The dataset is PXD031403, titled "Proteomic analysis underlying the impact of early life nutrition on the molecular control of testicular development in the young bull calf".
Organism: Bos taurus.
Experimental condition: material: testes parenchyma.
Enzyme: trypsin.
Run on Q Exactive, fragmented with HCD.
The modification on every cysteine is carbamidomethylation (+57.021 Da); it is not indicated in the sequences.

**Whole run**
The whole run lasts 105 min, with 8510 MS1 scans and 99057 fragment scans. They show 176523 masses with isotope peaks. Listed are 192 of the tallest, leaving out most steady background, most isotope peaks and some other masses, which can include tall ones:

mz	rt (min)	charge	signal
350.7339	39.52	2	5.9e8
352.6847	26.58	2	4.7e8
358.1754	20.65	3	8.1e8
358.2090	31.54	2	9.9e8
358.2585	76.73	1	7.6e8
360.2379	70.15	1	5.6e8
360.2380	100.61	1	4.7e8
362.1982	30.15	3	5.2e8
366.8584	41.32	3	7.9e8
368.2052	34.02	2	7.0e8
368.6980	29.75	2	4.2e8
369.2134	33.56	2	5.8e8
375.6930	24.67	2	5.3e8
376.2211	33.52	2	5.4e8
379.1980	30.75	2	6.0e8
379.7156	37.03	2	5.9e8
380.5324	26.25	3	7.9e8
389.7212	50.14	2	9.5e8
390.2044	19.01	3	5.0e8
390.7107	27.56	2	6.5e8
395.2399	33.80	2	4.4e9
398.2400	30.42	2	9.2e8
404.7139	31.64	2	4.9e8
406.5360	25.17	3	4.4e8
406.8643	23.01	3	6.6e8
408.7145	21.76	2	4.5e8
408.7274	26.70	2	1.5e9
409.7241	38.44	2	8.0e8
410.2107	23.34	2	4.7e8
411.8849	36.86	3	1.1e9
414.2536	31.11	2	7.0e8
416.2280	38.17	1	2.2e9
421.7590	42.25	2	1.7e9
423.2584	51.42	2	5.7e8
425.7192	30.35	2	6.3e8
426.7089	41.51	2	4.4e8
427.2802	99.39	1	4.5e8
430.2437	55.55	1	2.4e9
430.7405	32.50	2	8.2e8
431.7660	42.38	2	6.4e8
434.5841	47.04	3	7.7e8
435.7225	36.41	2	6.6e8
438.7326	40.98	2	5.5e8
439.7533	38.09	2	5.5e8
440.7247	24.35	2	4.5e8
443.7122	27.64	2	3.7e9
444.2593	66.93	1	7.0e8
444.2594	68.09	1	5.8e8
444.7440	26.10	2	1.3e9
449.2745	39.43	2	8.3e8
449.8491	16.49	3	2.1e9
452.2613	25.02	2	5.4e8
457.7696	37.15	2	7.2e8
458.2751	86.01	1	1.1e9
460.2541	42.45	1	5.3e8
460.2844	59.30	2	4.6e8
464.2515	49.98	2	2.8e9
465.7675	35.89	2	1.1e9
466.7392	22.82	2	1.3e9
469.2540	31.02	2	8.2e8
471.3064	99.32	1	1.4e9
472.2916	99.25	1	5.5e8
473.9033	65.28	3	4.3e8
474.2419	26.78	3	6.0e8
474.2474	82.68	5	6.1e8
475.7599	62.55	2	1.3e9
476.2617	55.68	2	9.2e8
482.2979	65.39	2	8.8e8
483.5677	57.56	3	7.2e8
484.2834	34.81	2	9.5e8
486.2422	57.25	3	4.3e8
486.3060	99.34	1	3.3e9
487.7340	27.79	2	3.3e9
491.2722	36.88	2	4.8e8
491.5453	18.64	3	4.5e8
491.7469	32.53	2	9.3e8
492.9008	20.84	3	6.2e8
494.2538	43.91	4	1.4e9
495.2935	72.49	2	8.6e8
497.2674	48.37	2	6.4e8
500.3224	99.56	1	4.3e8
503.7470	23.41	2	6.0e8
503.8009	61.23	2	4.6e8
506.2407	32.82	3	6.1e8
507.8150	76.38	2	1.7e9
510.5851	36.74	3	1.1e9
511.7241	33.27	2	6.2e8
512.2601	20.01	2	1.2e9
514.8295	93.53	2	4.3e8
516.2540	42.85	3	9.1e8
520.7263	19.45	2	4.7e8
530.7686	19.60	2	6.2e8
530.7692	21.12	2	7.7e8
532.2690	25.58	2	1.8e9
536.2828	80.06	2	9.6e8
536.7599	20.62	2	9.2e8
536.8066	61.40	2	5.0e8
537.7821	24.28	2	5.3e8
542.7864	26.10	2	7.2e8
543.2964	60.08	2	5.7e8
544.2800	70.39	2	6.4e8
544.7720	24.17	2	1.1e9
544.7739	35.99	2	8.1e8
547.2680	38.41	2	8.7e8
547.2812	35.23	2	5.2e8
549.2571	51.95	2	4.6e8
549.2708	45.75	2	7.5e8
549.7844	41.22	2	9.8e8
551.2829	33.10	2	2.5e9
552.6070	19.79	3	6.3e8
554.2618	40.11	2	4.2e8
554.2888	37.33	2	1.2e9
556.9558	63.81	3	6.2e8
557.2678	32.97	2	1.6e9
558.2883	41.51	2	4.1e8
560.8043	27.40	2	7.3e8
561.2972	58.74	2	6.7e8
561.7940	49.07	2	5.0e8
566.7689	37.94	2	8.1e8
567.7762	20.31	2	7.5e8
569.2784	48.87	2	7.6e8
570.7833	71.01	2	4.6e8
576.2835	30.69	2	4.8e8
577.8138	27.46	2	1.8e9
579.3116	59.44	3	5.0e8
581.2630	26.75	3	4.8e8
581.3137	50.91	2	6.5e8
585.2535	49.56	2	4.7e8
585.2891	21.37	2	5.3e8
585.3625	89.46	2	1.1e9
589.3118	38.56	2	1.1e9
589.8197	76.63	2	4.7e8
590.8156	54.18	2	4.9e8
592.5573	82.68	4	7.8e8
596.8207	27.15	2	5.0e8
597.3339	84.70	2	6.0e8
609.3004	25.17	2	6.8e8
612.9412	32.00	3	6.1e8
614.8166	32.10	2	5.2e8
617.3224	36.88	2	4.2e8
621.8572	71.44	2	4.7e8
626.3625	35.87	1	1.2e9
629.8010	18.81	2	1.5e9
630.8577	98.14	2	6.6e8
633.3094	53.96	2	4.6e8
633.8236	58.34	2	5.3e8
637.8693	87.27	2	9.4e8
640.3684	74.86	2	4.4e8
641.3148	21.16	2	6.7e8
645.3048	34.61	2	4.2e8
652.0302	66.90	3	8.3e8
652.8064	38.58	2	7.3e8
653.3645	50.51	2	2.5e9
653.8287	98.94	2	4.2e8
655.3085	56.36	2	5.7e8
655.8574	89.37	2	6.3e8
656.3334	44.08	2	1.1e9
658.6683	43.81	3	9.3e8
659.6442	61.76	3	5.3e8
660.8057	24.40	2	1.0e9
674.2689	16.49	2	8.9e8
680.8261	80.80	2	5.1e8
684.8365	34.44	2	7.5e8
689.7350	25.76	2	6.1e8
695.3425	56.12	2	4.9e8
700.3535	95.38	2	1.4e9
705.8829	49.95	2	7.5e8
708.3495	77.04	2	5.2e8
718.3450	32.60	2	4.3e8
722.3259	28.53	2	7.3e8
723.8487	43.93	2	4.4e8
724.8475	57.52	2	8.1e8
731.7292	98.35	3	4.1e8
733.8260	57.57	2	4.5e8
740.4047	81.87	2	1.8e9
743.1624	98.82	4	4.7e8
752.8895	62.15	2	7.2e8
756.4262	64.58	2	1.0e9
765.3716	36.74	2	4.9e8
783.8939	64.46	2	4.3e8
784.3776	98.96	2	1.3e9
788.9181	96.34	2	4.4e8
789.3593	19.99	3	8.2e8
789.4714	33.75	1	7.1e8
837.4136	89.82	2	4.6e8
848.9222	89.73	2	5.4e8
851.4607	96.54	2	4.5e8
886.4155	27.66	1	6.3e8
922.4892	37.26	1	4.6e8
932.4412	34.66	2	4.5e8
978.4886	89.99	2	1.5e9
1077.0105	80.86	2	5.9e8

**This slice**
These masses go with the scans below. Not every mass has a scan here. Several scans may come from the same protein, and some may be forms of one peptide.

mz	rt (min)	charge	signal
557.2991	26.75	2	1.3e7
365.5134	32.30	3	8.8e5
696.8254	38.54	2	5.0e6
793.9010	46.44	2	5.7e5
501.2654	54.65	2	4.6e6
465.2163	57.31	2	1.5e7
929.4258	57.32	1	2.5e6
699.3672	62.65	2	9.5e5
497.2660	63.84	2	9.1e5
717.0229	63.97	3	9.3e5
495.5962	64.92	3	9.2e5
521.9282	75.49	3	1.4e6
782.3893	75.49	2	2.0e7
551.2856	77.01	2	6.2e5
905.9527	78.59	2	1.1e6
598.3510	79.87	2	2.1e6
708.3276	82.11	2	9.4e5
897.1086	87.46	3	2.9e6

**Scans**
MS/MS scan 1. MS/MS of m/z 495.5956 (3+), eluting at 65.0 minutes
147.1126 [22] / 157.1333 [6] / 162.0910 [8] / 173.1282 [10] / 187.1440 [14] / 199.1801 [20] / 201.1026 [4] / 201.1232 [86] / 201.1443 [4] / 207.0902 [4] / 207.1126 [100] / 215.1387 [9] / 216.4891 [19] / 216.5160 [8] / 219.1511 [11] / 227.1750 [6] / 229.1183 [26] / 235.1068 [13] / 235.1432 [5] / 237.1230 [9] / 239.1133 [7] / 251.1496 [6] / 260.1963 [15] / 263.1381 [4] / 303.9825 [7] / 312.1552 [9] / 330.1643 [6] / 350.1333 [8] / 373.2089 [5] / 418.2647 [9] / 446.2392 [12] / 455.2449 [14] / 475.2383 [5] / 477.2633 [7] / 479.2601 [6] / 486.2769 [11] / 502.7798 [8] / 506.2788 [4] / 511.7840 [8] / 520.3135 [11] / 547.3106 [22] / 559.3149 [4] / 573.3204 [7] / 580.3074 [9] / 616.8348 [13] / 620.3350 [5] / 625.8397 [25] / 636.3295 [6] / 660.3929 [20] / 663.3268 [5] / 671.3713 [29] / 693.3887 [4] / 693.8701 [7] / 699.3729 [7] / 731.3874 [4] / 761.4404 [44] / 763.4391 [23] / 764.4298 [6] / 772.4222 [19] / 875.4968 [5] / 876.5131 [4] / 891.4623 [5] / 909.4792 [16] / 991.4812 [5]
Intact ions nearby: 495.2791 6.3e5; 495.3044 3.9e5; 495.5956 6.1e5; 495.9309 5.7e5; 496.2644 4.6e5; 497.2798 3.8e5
Peak annotations: 147.11 is y1+ +K | 260.20 is y2+ +L | 671.37 is y6+ | 772.42 is y7+ +T | 909.48 is y8+ +H | 455.24 is y8++ | 511.78 is y9++ +I | 625.84 is y11++ +DL | 699.37 is y12++ +F | 235.11 is b2+ +SF | 350.13 is b3+ +D | 891.46 is y8-H2O+ | 446.24 is y8-H2O++ | 502.78 is y9-H2O++ | 616.83 is y11-H2O++ | 207.11 is a2+ | 479.26 is int DLIH
What it could be:
#1 SFDLIHTPQGELK (confidence 99%)
Likely also present: DLTIESLAK/2 at m/z 495.28, with 229.12 is b2+ | 330.16 is b3+ | 418.26 is y4+ | 547.31 is y5+ | 660.39 is y6+ | 761.44 is y7+

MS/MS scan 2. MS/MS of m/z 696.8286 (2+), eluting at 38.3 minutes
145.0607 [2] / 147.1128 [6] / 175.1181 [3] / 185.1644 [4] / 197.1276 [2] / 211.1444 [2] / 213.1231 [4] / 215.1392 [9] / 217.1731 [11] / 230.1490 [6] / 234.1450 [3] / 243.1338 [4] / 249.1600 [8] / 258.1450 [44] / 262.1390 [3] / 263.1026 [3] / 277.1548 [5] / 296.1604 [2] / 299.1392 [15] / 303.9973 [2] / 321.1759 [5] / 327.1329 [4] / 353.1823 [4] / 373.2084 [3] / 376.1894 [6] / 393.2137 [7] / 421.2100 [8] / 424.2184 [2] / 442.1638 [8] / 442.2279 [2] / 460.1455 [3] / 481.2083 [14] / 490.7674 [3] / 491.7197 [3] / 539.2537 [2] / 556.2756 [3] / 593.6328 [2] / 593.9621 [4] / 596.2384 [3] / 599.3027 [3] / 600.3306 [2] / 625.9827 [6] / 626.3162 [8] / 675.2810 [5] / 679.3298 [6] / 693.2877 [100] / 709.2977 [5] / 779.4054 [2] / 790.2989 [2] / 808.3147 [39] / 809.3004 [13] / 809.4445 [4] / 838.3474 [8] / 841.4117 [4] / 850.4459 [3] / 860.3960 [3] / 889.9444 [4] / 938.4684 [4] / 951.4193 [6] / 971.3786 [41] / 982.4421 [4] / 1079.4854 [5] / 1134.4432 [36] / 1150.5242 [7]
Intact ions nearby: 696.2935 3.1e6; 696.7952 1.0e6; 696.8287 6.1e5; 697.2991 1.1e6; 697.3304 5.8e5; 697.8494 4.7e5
Peak annotations: 147.11 is y1+ +K | 262.14 is y2+ +D | 709.30 is y7+ | 838.35 is y8+ +E | 951.42 is y9+ +L | 1079.49 is y11+ +GA | 1150.52 is y12+ +A | 243.13 is b2+ +EI | 442.23 is b5+ +AGA | 296.16 is b3-H2O+ | 353.18 is b4-H2O+ | 424.22 is b5-H2O+ | 215.14 is a2+
What it could be:
#1 EIAGALESASSDDK (confidence 90%)
Likely also present: SGIYYDPDCSSK/2 at m/z 696.29, with 145.06 is b2+ | 234.15 is y2+ | 258.15 is b3+ | 321.18 is y3+ | 421.21 is b4+ | 481.21 is y4+ | 596.24 is y5+ | 693.29 is y6+ | 808.31 is y7+ | 971.38 is y8+ | 1134.44 is y9+

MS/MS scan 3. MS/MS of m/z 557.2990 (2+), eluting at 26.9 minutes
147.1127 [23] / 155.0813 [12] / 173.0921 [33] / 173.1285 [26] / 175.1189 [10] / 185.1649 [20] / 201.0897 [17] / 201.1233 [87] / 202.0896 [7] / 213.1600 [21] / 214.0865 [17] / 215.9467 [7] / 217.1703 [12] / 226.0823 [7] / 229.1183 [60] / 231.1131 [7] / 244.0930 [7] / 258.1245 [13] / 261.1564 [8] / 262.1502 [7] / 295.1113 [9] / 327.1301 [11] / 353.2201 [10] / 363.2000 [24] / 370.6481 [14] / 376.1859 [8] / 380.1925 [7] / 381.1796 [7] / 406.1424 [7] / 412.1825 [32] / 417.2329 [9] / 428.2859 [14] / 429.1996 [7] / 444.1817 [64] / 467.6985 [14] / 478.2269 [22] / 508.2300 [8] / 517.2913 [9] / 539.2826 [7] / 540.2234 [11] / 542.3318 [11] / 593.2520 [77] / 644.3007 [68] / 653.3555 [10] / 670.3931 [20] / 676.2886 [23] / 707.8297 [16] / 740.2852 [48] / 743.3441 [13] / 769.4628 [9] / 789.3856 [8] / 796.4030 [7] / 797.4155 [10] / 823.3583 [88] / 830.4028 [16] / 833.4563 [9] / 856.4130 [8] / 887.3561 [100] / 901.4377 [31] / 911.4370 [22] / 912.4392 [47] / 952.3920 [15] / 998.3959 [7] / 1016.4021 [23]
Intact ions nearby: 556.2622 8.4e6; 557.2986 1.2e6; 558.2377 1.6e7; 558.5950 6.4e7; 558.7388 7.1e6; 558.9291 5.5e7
Peak annotations: 147.11 is y1+ +K | 428.29 is y4+ +PAL | 542.33 is y5+ +N | 670.39 is y6+ +Q | 769.46 is y7+ +V | 244.09 is b2+ +EN | 653.36 is y6-NH3+ | 226.08 is b2-H2O+ | 327.13 is b3-H2O+
What it could be:
#1 ENTVQNPALK (confidence 90%)
Likely also present: VEFM(ox)DDTSR/2 at m/z 558.24, with 175.12 is y1+ | 229.12 is b2+ | 262.15 is y2+ | 363.20 is y3+ | 376.19 is b3+ | 478.23 is y4+ | 593.25 is y5+ | 740.29 is y6+ | 887.36 is y7+ | 1016.40 is y8+

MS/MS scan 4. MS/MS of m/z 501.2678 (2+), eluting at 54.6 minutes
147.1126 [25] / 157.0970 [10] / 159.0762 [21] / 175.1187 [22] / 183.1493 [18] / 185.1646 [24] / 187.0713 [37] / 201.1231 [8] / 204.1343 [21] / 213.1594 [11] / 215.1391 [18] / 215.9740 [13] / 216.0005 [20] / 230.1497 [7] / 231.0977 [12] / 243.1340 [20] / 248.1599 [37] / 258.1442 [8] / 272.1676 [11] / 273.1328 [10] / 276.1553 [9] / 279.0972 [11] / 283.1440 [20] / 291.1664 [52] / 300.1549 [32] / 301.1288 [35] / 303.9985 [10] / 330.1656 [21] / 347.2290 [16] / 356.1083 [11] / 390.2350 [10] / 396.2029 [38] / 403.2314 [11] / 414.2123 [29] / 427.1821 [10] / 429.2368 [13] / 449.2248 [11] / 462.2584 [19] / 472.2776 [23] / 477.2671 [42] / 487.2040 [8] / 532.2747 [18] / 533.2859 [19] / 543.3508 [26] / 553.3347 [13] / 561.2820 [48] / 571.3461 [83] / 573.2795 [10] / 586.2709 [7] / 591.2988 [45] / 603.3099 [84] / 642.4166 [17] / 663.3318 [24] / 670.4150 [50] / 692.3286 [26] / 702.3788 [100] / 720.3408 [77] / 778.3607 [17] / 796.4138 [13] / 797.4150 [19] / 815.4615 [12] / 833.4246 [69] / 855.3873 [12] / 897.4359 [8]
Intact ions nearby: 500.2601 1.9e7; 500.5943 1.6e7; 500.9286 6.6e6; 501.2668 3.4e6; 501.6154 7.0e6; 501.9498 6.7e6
Peak annotations: 175.12 is y1+ +R | 403.23 is y3+ +LD | 532.27 is y4+ +E | 603.31 is y5+ +A | 702.38 is y6+ +V | 815.46 is y7+ +I | 187.07 is b2+ +DA | 300.15 is b3+ +I | 159.08 is a2+
What it could be:
#1 DAIVAELDR (confidence 99%)
Likely also present: HYLFYDGESVSGK/3 at m/z 501.24, with 147.11 is y1+ | 204.13 is y2+ | 291.17 is y3+ | 301.13 is b2+ | 390.24 is y4+ | 414.21 is b3+ | 477.27 is y5+ | 561.28 is b4+ | 663.33 is y7+ | 778.36 is y8+

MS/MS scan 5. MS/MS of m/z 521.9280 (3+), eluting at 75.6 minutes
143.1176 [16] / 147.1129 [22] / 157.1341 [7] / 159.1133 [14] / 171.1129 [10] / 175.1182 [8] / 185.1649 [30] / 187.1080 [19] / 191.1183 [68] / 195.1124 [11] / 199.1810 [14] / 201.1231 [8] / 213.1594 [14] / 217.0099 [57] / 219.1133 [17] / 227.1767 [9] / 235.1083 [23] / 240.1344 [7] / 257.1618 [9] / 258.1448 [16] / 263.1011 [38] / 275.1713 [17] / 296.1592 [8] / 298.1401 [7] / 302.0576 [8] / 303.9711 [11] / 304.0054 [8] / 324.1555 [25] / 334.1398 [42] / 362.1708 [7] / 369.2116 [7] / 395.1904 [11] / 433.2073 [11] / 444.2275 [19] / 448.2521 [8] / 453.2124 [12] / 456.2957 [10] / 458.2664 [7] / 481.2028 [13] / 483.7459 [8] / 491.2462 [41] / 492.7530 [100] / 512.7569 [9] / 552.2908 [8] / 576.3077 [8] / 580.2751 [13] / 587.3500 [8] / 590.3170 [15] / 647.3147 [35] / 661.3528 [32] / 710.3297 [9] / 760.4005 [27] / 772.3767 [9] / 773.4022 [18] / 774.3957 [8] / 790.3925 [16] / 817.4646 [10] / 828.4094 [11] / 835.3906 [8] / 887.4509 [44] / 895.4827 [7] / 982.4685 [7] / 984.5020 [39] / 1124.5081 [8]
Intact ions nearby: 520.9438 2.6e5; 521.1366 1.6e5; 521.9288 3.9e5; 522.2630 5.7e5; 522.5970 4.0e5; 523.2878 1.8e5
Peak annotations: 147.11 is y1+ +K | 275.17 is y2+ +Q | 491.25 is y4+ +SE | 590.32 is y5+ +V | 661.35 is y6+ +A | 790.39 is y7+ +E | 887.45 is y8+ +P | 444.23 is y8++ | 984.50 is y9+ +P | 492.75 is y9++ | 219.11 is b2+ +AF | 334.14 is b3+ +D | 580.28 is b5+ +FV | 257.16 is y2-H2O+ | 258.14 is y2-NH3+ | 772.38 is y7-H2O+ | 483.75 is y9-H2O++ | 191.12 is a2+ | 143.12 is int AV-CO | 159.11 is int VS-CO | 171.11 is int AV | 187.11 is int VS | 195.11 is int PP | 235.11 is int FD-CO | 263.10 is int FD | 298.14 is int PEA | 324.16 is int PPE | 362.17 is int DFV | 395.19 is int PPEA
What it could be:
#1 AFDFVPPEAVSEQK (confidence 99%)

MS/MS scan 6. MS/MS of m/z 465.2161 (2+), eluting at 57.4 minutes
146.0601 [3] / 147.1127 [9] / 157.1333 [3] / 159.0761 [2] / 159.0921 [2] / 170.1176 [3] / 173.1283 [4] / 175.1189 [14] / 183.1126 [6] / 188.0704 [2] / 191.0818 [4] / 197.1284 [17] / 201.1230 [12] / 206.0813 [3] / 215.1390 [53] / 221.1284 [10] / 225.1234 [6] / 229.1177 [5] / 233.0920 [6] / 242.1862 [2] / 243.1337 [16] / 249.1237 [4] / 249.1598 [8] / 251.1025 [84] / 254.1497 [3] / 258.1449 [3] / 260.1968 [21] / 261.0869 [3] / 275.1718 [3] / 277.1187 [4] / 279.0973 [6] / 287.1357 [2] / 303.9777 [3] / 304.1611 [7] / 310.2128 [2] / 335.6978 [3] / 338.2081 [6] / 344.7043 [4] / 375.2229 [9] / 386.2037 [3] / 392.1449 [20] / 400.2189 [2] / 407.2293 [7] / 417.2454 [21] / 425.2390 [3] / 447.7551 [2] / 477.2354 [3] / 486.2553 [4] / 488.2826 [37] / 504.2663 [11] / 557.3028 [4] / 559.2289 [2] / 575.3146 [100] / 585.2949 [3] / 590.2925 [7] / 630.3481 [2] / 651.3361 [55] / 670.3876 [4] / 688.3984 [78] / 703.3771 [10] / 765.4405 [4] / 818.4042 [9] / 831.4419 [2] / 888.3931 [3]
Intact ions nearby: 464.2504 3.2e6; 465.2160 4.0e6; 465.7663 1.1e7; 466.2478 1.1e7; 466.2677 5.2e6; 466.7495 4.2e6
Peak annotations: 147.11 is y1+ +K | 260.20 is y2+ +L | 375.22 is y3+ +D | 504.27 is y4+ +E | 651.34 is y5+ +F | 279.10 is b2+ +DY | 242.19 is y2-H2O+ | 486.26 is y4-H2O+ | 261.09 is b2-H2O+ | 251.10 is a2+ | 392.14 is int FED
What it could be:
#1 DYFEDLK (confidence 99%)

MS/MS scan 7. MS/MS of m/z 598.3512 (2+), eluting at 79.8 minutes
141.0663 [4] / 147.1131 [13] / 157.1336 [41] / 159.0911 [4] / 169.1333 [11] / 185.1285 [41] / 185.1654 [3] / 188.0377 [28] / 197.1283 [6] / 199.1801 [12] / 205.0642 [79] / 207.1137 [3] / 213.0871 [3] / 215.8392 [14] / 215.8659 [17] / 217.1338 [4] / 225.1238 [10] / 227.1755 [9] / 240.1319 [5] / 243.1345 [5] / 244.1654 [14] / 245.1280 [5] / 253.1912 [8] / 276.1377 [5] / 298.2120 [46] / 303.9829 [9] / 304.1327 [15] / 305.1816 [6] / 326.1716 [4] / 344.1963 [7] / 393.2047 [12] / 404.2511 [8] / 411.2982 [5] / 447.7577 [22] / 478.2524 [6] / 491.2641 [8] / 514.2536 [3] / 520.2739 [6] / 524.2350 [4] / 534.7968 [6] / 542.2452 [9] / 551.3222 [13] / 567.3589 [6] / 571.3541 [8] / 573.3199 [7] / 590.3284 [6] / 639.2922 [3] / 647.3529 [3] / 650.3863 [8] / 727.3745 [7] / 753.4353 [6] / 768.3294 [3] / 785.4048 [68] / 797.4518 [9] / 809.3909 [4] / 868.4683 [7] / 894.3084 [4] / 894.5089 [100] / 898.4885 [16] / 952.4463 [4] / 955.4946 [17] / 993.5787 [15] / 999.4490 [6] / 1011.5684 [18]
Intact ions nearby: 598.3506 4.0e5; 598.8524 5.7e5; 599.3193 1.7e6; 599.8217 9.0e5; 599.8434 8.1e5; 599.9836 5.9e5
Peak annotations: 147.11 is y1+ +K | 244.17 is y2+ +P | 573.32 is y5+ +LSE | 785.40 is y7+ +PD | 393.20 is y7++ | 898.49 is y8+ +L | 1011.57 is y9+ +L | 185.13 is b2+ +AI | 298.21 is b3+ +L | 411.30 is b4+ +L | 157.13 is a2+ | 326.17 is int LPD | 542.25 is int PDLSE
What it could be:
#1 AILLPDLSEPK (confidence 99%)

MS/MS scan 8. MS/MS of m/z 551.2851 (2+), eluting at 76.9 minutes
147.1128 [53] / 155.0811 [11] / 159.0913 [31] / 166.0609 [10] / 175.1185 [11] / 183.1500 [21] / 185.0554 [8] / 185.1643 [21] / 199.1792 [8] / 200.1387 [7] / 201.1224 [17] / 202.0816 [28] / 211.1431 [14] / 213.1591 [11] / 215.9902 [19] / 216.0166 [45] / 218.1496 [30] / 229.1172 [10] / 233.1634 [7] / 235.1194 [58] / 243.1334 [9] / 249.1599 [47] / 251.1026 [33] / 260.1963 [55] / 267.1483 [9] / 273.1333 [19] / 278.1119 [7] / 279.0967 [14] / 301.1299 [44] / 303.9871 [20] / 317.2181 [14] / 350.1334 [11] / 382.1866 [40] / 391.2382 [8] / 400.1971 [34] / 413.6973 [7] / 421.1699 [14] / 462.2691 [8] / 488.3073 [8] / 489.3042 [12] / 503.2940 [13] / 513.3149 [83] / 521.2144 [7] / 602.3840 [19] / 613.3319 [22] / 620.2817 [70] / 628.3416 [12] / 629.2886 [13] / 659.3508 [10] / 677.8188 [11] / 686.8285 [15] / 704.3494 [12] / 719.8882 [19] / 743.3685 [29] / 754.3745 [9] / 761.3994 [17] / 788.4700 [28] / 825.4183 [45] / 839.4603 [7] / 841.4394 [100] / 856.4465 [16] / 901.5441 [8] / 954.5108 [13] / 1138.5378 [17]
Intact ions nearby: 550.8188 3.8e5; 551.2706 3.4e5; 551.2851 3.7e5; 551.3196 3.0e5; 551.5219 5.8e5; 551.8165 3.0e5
Peak annotations: 147.11 is y1+ +K | 260.20 is y2+ +L | 391.24 is y3+ +M | 754.37 is y6+ +TDF | 825.42 is y7+ +A | 249.16 is a2+
What it could be:
#1 YIATDFMLK (confidence 98%)
Likely also present: HYVYGPIPHTFEEEWVAK/4 at m/z 551.27, with 218.15 is y2+ | 301.13 is b2+ | 317.22 is y3+ | 400.20 is b3+ | 503.29 is y4+ | 620.28 is b5+ | 1138.54 is y9+

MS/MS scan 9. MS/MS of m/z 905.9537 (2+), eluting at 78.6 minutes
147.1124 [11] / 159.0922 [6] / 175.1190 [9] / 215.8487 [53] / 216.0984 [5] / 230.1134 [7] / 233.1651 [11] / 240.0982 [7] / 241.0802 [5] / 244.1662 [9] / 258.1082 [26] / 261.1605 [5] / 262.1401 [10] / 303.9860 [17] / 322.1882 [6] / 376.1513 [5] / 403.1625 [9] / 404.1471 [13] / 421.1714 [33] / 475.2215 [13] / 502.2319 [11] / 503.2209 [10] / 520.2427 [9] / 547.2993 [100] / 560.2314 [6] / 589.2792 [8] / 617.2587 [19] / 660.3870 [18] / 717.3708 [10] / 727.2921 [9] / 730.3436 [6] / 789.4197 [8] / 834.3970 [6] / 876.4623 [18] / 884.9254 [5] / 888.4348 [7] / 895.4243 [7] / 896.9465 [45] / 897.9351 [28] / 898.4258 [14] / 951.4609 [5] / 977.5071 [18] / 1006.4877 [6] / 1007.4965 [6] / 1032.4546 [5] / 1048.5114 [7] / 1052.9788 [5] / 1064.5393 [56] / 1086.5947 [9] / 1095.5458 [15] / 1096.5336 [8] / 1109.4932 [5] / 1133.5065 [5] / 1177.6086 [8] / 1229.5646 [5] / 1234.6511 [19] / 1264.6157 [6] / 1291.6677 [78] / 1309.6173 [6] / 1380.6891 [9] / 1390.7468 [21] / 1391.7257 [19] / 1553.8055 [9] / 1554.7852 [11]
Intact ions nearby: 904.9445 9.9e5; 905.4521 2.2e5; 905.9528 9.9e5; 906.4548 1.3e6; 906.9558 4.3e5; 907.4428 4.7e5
Peak annotations: 175.12 is y1+ +R | 322.19 is y2+ +F | 547.30 is y4+ +PQ | 660.39 is y5+ +I | 789.42 is y6+ +E | 876.46 is y7+ +S | 977.51 is y8+ +T | 1064.54 is y9+ +S | 1177.61 is y10+ +I | 1234.65 is y11+ +G | 1291.67 is y12+ +G | 1390.75 is y13+ +V | 1553.81 is y14+ +Y | 258.11 is b2+ +QE | 421.17 is b3+ +Y | 520.24 is b4+ +V | 834.40 is b8+ | 1264.62 is b12+ | 240.10 is b2-H2O+ | 241.08 is b2-NH3+ | 403.16 is b3-H2O+ | 404.15 is b3-NH3+ | 502.23 is b4-H2O+ | 503.22 is b4-NH3+ | 560.23 is b5-NH3+ | 617.26 is b6-NH3+ | 730.34 is b7-NH3+ | 1133.51 is b11-H2O+ | 230.11 is a2+ | 896.95 is precursor-H2O++
What it could be:
#1 QEYVGGISTSEIPQFR (confidence 50%)
#2 QEYVGGLSTSEIPQFR (confidence 50%)
Leucine and isoleucine cannot be told apart here.

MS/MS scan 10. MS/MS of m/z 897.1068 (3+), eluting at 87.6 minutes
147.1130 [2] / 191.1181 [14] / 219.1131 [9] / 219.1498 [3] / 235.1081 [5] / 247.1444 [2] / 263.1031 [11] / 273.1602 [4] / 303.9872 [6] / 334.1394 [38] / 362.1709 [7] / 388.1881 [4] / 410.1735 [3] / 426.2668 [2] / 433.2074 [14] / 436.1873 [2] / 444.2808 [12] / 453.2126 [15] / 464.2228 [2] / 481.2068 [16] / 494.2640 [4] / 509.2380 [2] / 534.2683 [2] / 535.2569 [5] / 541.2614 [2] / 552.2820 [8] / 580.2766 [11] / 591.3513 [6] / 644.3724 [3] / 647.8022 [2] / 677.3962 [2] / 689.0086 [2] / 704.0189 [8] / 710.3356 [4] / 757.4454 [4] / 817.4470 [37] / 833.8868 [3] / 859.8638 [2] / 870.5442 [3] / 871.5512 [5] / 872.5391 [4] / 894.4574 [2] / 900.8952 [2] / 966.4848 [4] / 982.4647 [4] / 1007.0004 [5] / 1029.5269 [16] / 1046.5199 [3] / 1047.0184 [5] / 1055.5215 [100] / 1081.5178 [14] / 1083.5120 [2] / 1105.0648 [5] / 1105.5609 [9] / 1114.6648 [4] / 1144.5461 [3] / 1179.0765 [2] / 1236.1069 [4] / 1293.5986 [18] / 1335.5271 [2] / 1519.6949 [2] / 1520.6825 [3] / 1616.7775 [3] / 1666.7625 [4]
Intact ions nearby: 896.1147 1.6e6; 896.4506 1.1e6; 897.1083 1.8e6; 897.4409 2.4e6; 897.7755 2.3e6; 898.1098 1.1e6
Compared with scan 5, the neutral mass is about 1125.54 Da heavier. Shared peaks include scan 5's b2+, b3+, b5+ and y1+. Moved by the same mass, divided by the ion's charge: that scan's y4+ to 1616.78 (y14+ here), y8++ to 1007.00 (y18++ here), y9++ to 1055.52 (y19++ here).
Peak annotations: 147.11 is y1+ +K | 444.28 is y4+ +PTV | 591.35 is y5+ +F | 817.45 is y7+ +PE | 1029.53 is y9+ +PD | 1144.55 is y10+ +D | 1616.78 is y14+ | 1007.00 is y18++ | 1055.52 is y19++ +P | 1105.06 is y20++ +V | 1236.11 is y22++ +DF | 219.11 is b2+ +AF | 334.14 is b3+ +D | 481.21 is b4+ +F | 580.28 is b5+ +V | 426.27 is y4-H2O+ | 1046.52 is y19-H2O++ | 1047.02 is y19-NH3++ | 191.12 is a2+ | 453.21 is a4+ | 552.28 is a5+ | 219.15 is int FV-CO | 235.11 is int FD-CO | 247.14 is int FV | 263.10 is int FD | 362.17 is int DFV | 410.17 is int FDF | 494.26 is int PPEAV | 509.24 is int FDFV | 1105.56 is y20++ iso1
What it could be:
#1 AFDFVPPEAVSEQKDPDPEFPTVK (confidence 99%)

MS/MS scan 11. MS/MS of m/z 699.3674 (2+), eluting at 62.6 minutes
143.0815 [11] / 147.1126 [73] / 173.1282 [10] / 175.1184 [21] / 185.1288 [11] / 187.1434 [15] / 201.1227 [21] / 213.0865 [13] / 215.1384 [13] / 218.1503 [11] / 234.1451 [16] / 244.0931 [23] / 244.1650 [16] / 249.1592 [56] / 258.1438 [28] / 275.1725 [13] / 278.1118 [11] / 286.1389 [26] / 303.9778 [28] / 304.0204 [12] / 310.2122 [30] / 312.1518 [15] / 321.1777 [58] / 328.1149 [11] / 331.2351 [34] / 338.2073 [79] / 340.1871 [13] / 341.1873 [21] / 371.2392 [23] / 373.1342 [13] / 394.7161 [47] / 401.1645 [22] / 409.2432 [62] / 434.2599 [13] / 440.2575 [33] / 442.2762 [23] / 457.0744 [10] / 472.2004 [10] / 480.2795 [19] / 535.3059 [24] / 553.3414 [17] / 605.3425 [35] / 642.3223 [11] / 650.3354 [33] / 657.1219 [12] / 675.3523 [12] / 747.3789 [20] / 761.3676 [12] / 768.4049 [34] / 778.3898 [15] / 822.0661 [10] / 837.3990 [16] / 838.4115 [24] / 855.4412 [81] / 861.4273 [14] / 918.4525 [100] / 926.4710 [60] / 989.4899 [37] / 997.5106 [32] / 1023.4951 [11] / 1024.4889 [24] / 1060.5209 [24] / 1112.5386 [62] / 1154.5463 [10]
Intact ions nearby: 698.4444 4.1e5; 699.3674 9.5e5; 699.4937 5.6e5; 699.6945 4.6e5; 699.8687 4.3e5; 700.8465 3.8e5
Peak annotations: 147.11 is y1+ +K | 275.17 is y2+ +Q | 747.38 is y6+ | 861.43 is y7+ +N | 918.45 is y8+ +G | 989.49 is y9+ +A | 1060.52 is y10+ +A | 338.21 is b3+ +(pyro)-QLI | 409.24 is b4+ +A | 480.28 is b5+ +A | 258.14 is y2-NH3+ | 321.18 is b3-NH3+ | 310.21 is a3+
What it could be:
#1 (pyro)-QLIAAGNTEELQK (confidence 99%)

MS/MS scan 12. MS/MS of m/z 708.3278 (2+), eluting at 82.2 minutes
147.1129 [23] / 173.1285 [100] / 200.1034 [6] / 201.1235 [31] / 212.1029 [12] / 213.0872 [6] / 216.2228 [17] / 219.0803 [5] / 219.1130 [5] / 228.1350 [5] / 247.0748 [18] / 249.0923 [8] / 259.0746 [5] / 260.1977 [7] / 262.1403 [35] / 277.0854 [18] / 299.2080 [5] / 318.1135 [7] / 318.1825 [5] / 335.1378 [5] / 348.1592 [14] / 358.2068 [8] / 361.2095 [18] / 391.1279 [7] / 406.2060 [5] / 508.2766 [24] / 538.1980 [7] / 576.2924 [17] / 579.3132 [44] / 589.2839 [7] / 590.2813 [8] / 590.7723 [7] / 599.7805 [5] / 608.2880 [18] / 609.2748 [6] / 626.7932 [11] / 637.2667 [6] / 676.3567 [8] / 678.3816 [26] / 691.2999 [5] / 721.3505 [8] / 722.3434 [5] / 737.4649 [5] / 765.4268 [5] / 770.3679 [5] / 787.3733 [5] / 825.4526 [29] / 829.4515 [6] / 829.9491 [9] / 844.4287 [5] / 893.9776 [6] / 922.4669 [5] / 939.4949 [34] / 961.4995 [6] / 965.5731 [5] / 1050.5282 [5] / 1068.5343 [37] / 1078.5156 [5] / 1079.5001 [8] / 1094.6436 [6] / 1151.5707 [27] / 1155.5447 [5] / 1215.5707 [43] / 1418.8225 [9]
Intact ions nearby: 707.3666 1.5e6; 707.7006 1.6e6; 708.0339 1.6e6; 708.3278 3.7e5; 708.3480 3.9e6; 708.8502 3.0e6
Peak annotations: 147.11 is y1+ +K | 260.20 is y2+ +L | 1155.54 is y10+ | 626.79 is y11++ +P | 576.29 is y5-NH3+ | 348.16 is a3+
What it could be:
#1 YPDENGFDAFLK (confidence 90%)
Likely also present: TVM(ox)ENFVAFVDK/2 at m/z 708.35, with 201.12 is b2+ | 262.14 is y2+ | 361.21 is y3+ | 508.28 is y4+ | 579.31 is y5+ | 678.38 is y6+ | 825.45 is y7+ | 939.49 is y8+ | 1068.53 is y9+ | 1215.57 is y10+

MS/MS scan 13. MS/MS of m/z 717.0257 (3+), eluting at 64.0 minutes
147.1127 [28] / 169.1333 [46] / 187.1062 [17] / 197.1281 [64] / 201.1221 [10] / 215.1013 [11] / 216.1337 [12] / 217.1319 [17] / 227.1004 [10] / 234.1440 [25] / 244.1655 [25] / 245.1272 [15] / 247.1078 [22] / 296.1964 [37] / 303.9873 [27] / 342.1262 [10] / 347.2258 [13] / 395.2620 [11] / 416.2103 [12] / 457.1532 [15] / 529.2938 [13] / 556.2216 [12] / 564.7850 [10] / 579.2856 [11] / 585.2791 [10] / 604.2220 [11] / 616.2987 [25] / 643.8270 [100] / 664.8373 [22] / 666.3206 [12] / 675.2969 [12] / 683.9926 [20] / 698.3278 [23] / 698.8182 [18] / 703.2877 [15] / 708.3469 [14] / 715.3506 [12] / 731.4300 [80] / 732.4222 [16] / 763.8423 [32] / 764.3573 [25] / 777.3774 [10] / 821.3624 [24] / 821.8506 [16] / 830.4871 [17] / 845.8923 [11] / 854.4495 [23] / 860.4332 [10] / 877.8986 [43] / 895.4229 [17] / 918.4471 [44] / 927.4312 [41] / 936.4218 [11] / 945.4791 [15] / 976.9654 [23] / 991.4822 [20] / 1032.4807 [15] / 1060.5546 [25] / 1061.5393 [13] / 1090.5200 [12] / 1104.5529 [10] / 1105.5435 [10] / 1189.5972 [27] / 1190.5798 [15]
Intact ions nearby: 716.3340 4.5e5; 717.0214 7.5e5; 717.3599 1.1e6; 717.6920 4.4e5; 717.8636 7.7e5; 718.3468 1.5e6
Peak annotations: 764.36 is y7+ | 918.45 is y9+ +PG | 1032.48 is y10+ +N | 585.28 is y11++ +H | 698.33 is y13++ +PE | 763.84 is y14++ +M | 821.36 is y15++ +D | 877.90 is y16++ +I | 927.43 is y17++ +V | 976.97 is y18++ +V | 197.13 is b2+ +VP | 296.20 is b3+ +V | 395.26 is b4+ +V | 616.30 is b11++ | 664.84 is b12++ +P | 854.45 is y9-CH4SO+ | 1105.54 is y11-CH4SO+ | 666.32 is y13-CH4SO++ | 169.13 is a2+
What it could be:
#1 VPVVIDMPEHNPGNLGGTM(ox)R (confidence 99%)
Likely also present: FPEDDVPSTVLSK/2 at m/z 717.36, with 147.11 is y1+ | 234.14 is y2+ | 245.13 is b2+ | 347.23 is y3+ | 604.22 is b5+ | 703.29 is b6+ | 731.43 is y7+ | 1060.55 is y10+ | 1189.60 is y11+

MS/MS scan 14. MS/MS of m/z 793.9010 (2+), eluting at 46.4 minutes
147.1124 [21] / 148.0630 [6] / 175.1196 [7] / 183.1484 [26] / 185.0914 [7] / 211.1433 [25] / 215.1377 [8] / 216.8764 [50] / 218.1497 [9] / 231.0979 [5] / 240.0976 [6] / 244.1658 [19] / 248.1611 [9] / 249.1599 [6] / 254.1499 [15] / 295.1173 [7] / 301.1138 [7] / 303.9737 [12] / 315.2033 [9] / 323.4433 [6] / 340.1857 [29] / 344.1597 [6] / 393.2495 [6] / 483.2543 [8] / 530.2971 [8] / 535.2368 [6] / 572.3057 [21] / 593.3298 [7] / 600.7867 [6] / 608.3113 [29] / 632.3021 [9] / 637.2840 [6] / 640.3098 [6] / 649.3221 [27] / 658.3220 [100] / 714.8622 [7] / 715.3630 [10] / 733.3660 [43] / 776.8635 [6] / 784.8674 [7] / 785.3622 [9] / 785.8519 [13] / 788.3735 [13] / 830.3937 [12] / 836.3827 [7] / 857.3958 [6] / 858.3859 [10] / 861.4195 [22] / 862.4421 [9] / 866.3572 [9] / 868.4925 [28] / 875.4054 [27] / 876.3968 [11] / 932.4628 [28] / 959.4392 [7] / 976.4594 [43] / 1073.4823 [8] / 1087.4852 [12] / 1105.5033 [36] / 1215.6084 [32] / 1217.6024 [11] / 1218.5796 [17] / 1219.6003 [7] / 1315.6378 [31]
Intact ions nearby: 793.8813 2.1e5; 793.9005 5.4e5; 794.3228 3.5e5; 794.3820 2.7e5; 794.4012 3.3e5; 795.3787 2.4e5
Peak annotations: 147.11 is y1+ +K | 218.15 is y2+ +A | 572.31 is y5+ +PQE | 788.37 is y7+ +ES | 875.41 is y8+ +S | 976.46 is y9+ +T | 1105.50 is y10+ +E | 1218.58 is y11+ +L | 1315.64 is y12+ +P | 658.32 is y12++ | 714.86 is y13++ +L | 857.40 is y8-H2O+ | 858.39 is y8-NH3+ | 959.44 is y9-NH3+ | 1087.49 is y10-H2O+ | 600.79 is y11-H2O++ | 649.32 is y12-H2O++ | 254.15 is b3-H2O+ | 593.33 is b6-H2O+ | 244.17 is a3+ | 183.15 is int LP-CO | 185.09 is int SP | 211.14 is int LP | 231.10 is int ET | 340.19 is int PLE | 715.36 is y13++ iso1
What it could be:
#1 ASLPLETSESPQEAK (confidence 99%)

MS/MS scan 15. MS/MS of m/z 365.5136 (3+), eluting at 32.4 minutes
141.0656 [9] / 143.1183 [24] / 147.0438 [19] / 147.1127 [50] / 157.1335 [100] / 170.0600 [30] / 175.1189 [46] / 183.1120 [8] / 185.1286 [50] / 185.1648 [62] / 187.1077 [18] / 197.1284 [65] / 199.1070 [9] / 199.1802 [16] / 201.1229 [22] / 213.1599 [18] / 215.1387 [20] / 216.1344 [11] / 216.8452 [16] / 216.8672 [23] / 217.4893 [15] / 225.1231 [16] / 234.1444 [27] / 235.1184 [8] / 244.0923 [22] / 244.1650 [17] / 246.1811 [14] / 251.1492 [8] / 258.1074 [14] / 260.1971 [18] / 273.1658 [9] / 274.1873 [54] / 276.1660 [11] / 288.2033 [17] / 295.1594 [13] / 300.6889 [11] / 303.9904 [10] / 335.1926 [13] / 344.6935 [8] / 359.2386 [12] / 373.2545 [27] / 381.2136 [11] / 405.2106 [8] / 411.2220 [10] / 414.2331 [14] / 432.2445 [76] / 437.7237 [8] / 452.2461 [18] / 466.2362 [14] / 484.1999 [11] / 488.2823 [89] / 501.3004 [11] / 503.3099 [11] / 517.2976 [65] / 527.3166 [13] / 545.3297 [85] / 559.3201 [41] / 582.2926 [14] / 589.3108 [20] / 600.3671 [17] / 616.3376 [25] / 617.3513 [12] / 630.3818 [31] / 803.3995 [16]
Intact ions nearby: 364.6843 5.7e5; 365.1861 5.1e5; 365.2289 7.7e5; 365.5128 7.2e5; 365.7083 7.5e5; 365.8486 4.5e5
Peak annotations: 147.11 is y1+ +K | 234.14 is y2+ +S | 381.21 is y3+ +F | 452.25 is y4+ +A | 589.31 is y5+ +H | 295.16 is y5++ | 344.69 is y6++ +V | 803.40 is y7+ +D | 437.72 is y8++ +A | 466.24 is y9++ +G | 216.13 is y2-H2O+
What it could be:
#1 YGADVHAFSK (confidence 90%)

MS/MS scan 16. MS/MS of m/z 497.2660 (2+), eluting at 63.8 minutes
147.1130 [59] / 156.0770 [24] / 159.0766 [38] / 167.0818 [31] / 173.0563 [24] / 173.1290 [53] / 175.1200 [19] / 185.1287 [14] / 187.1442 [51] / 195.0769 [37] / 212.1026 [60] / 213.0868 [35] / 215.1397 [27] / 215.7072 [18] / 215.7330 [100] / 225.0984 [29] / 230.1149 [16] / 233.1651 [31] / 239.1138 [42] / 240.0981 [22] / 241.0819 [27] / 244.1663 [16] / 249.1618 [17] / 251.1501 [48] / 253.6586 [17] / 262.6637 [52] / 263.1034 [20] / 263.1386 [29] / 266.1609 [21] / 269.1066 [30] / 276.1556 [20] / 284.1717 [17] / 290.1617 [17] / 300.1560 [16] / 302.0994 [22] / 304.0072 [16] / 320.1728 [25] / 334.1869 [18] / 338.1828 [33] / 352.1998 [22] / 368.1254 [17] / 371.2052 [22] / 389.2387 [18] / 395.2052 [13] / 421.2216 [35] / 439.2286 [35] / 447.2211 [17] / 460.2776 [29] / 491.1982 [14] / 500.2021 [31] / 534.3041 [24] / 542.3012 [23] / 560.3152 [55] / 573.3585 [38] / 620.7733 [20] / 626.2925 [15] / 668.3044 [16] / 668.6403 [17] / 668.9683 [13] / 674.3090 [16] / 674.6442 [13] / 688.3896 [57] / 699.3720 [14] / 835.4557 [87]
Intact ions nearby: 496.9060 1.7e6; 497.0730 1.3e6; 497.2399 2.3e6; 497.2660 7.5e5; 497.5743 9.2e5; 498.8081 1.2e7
Peak annotations: 147.11 is y1+ +K | 276.16 is y2+ +E | 389.24 is y3+ +L | 460.28 is y4+ +A | 573.36 is y5+ +I | 688.39 is y6+ +D | 835.46 is y7+ +F | 159.08 is b2+ +SA
What it could be:
#1 SAFDIALEK (confidence 99%)

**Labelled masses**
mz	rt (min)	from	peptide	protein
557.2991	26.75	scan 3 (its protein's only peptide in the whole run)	ENTVQNPALK	FLAD1 (rests on one peptide)
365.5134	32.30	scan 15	YGADVHAFSK	GABPB2
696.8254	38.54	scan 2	EIAGALESASSDDK	AHCTF1
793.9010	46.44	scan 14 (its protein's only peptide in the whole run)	ASLPLETSESPQEAK	IP6K1 (rests on one peptide)
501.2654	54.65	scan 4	DAIVAELDR	COPE
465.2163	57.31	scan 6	DYFEDLK	PGM2
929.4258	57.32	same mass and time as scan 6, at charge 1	DYFEDLK	PGM2
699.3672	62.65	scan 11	(pyro)-QLIAAGNTEELQK	PGM2
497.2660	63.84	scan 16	SAFDIALEK	GABPB2
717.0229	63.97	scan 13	VPVVIDMPEHNPGNLGGTM(ox)R	CTPS2
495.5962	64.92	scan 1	SFDLIHTPQGELK	WDR3
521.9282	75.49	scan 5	AFDFVPPEAVSEQK	PGM2
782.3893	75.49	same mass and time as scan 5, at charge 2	AFDFVPPEAVSEQK	PGM2
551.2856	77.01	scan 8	YIATDFMLK	NRDC
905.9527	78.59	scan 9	QEYVGGISTSEIPQFR (I or L uncertain)	DPYD
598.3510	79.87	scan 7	AILLPDLSEPK	AHCTF1
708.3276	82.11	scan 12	YPDENGFDAFLK	NRDC
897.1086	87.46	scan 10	AFDFVPPEAVSEQKDPDPEFPTVK	PGM2

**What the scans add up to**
- Scans 2 and 7: 2 peptides of AT-hook containing transcription factor 1 (AHCTF1, A0ABI0NZI5). These scans cover residues 1824-1837 and 2148-2158 of its 2311 residues.
- Scans 5, 6, 10 and 11: 4 peptides of PGM2 protein (PGM2, A6QQ11). These scans cover residues 52-64, 243-249 and 284-307 of its 627 residues.
- Scans 8 and 12: 2 peptides of Nardilysin (NRDC, A0A3Q1LY70). These scans cover residues 326-337 and 742-750 of its 1231 residues.
- Scans 15 and 16: 2 peptides of GA-binding protein subunit beta-2 (GABPB2, Q0V8G2). These scans cover residues 126-135 and 139-147 of its 447 residues.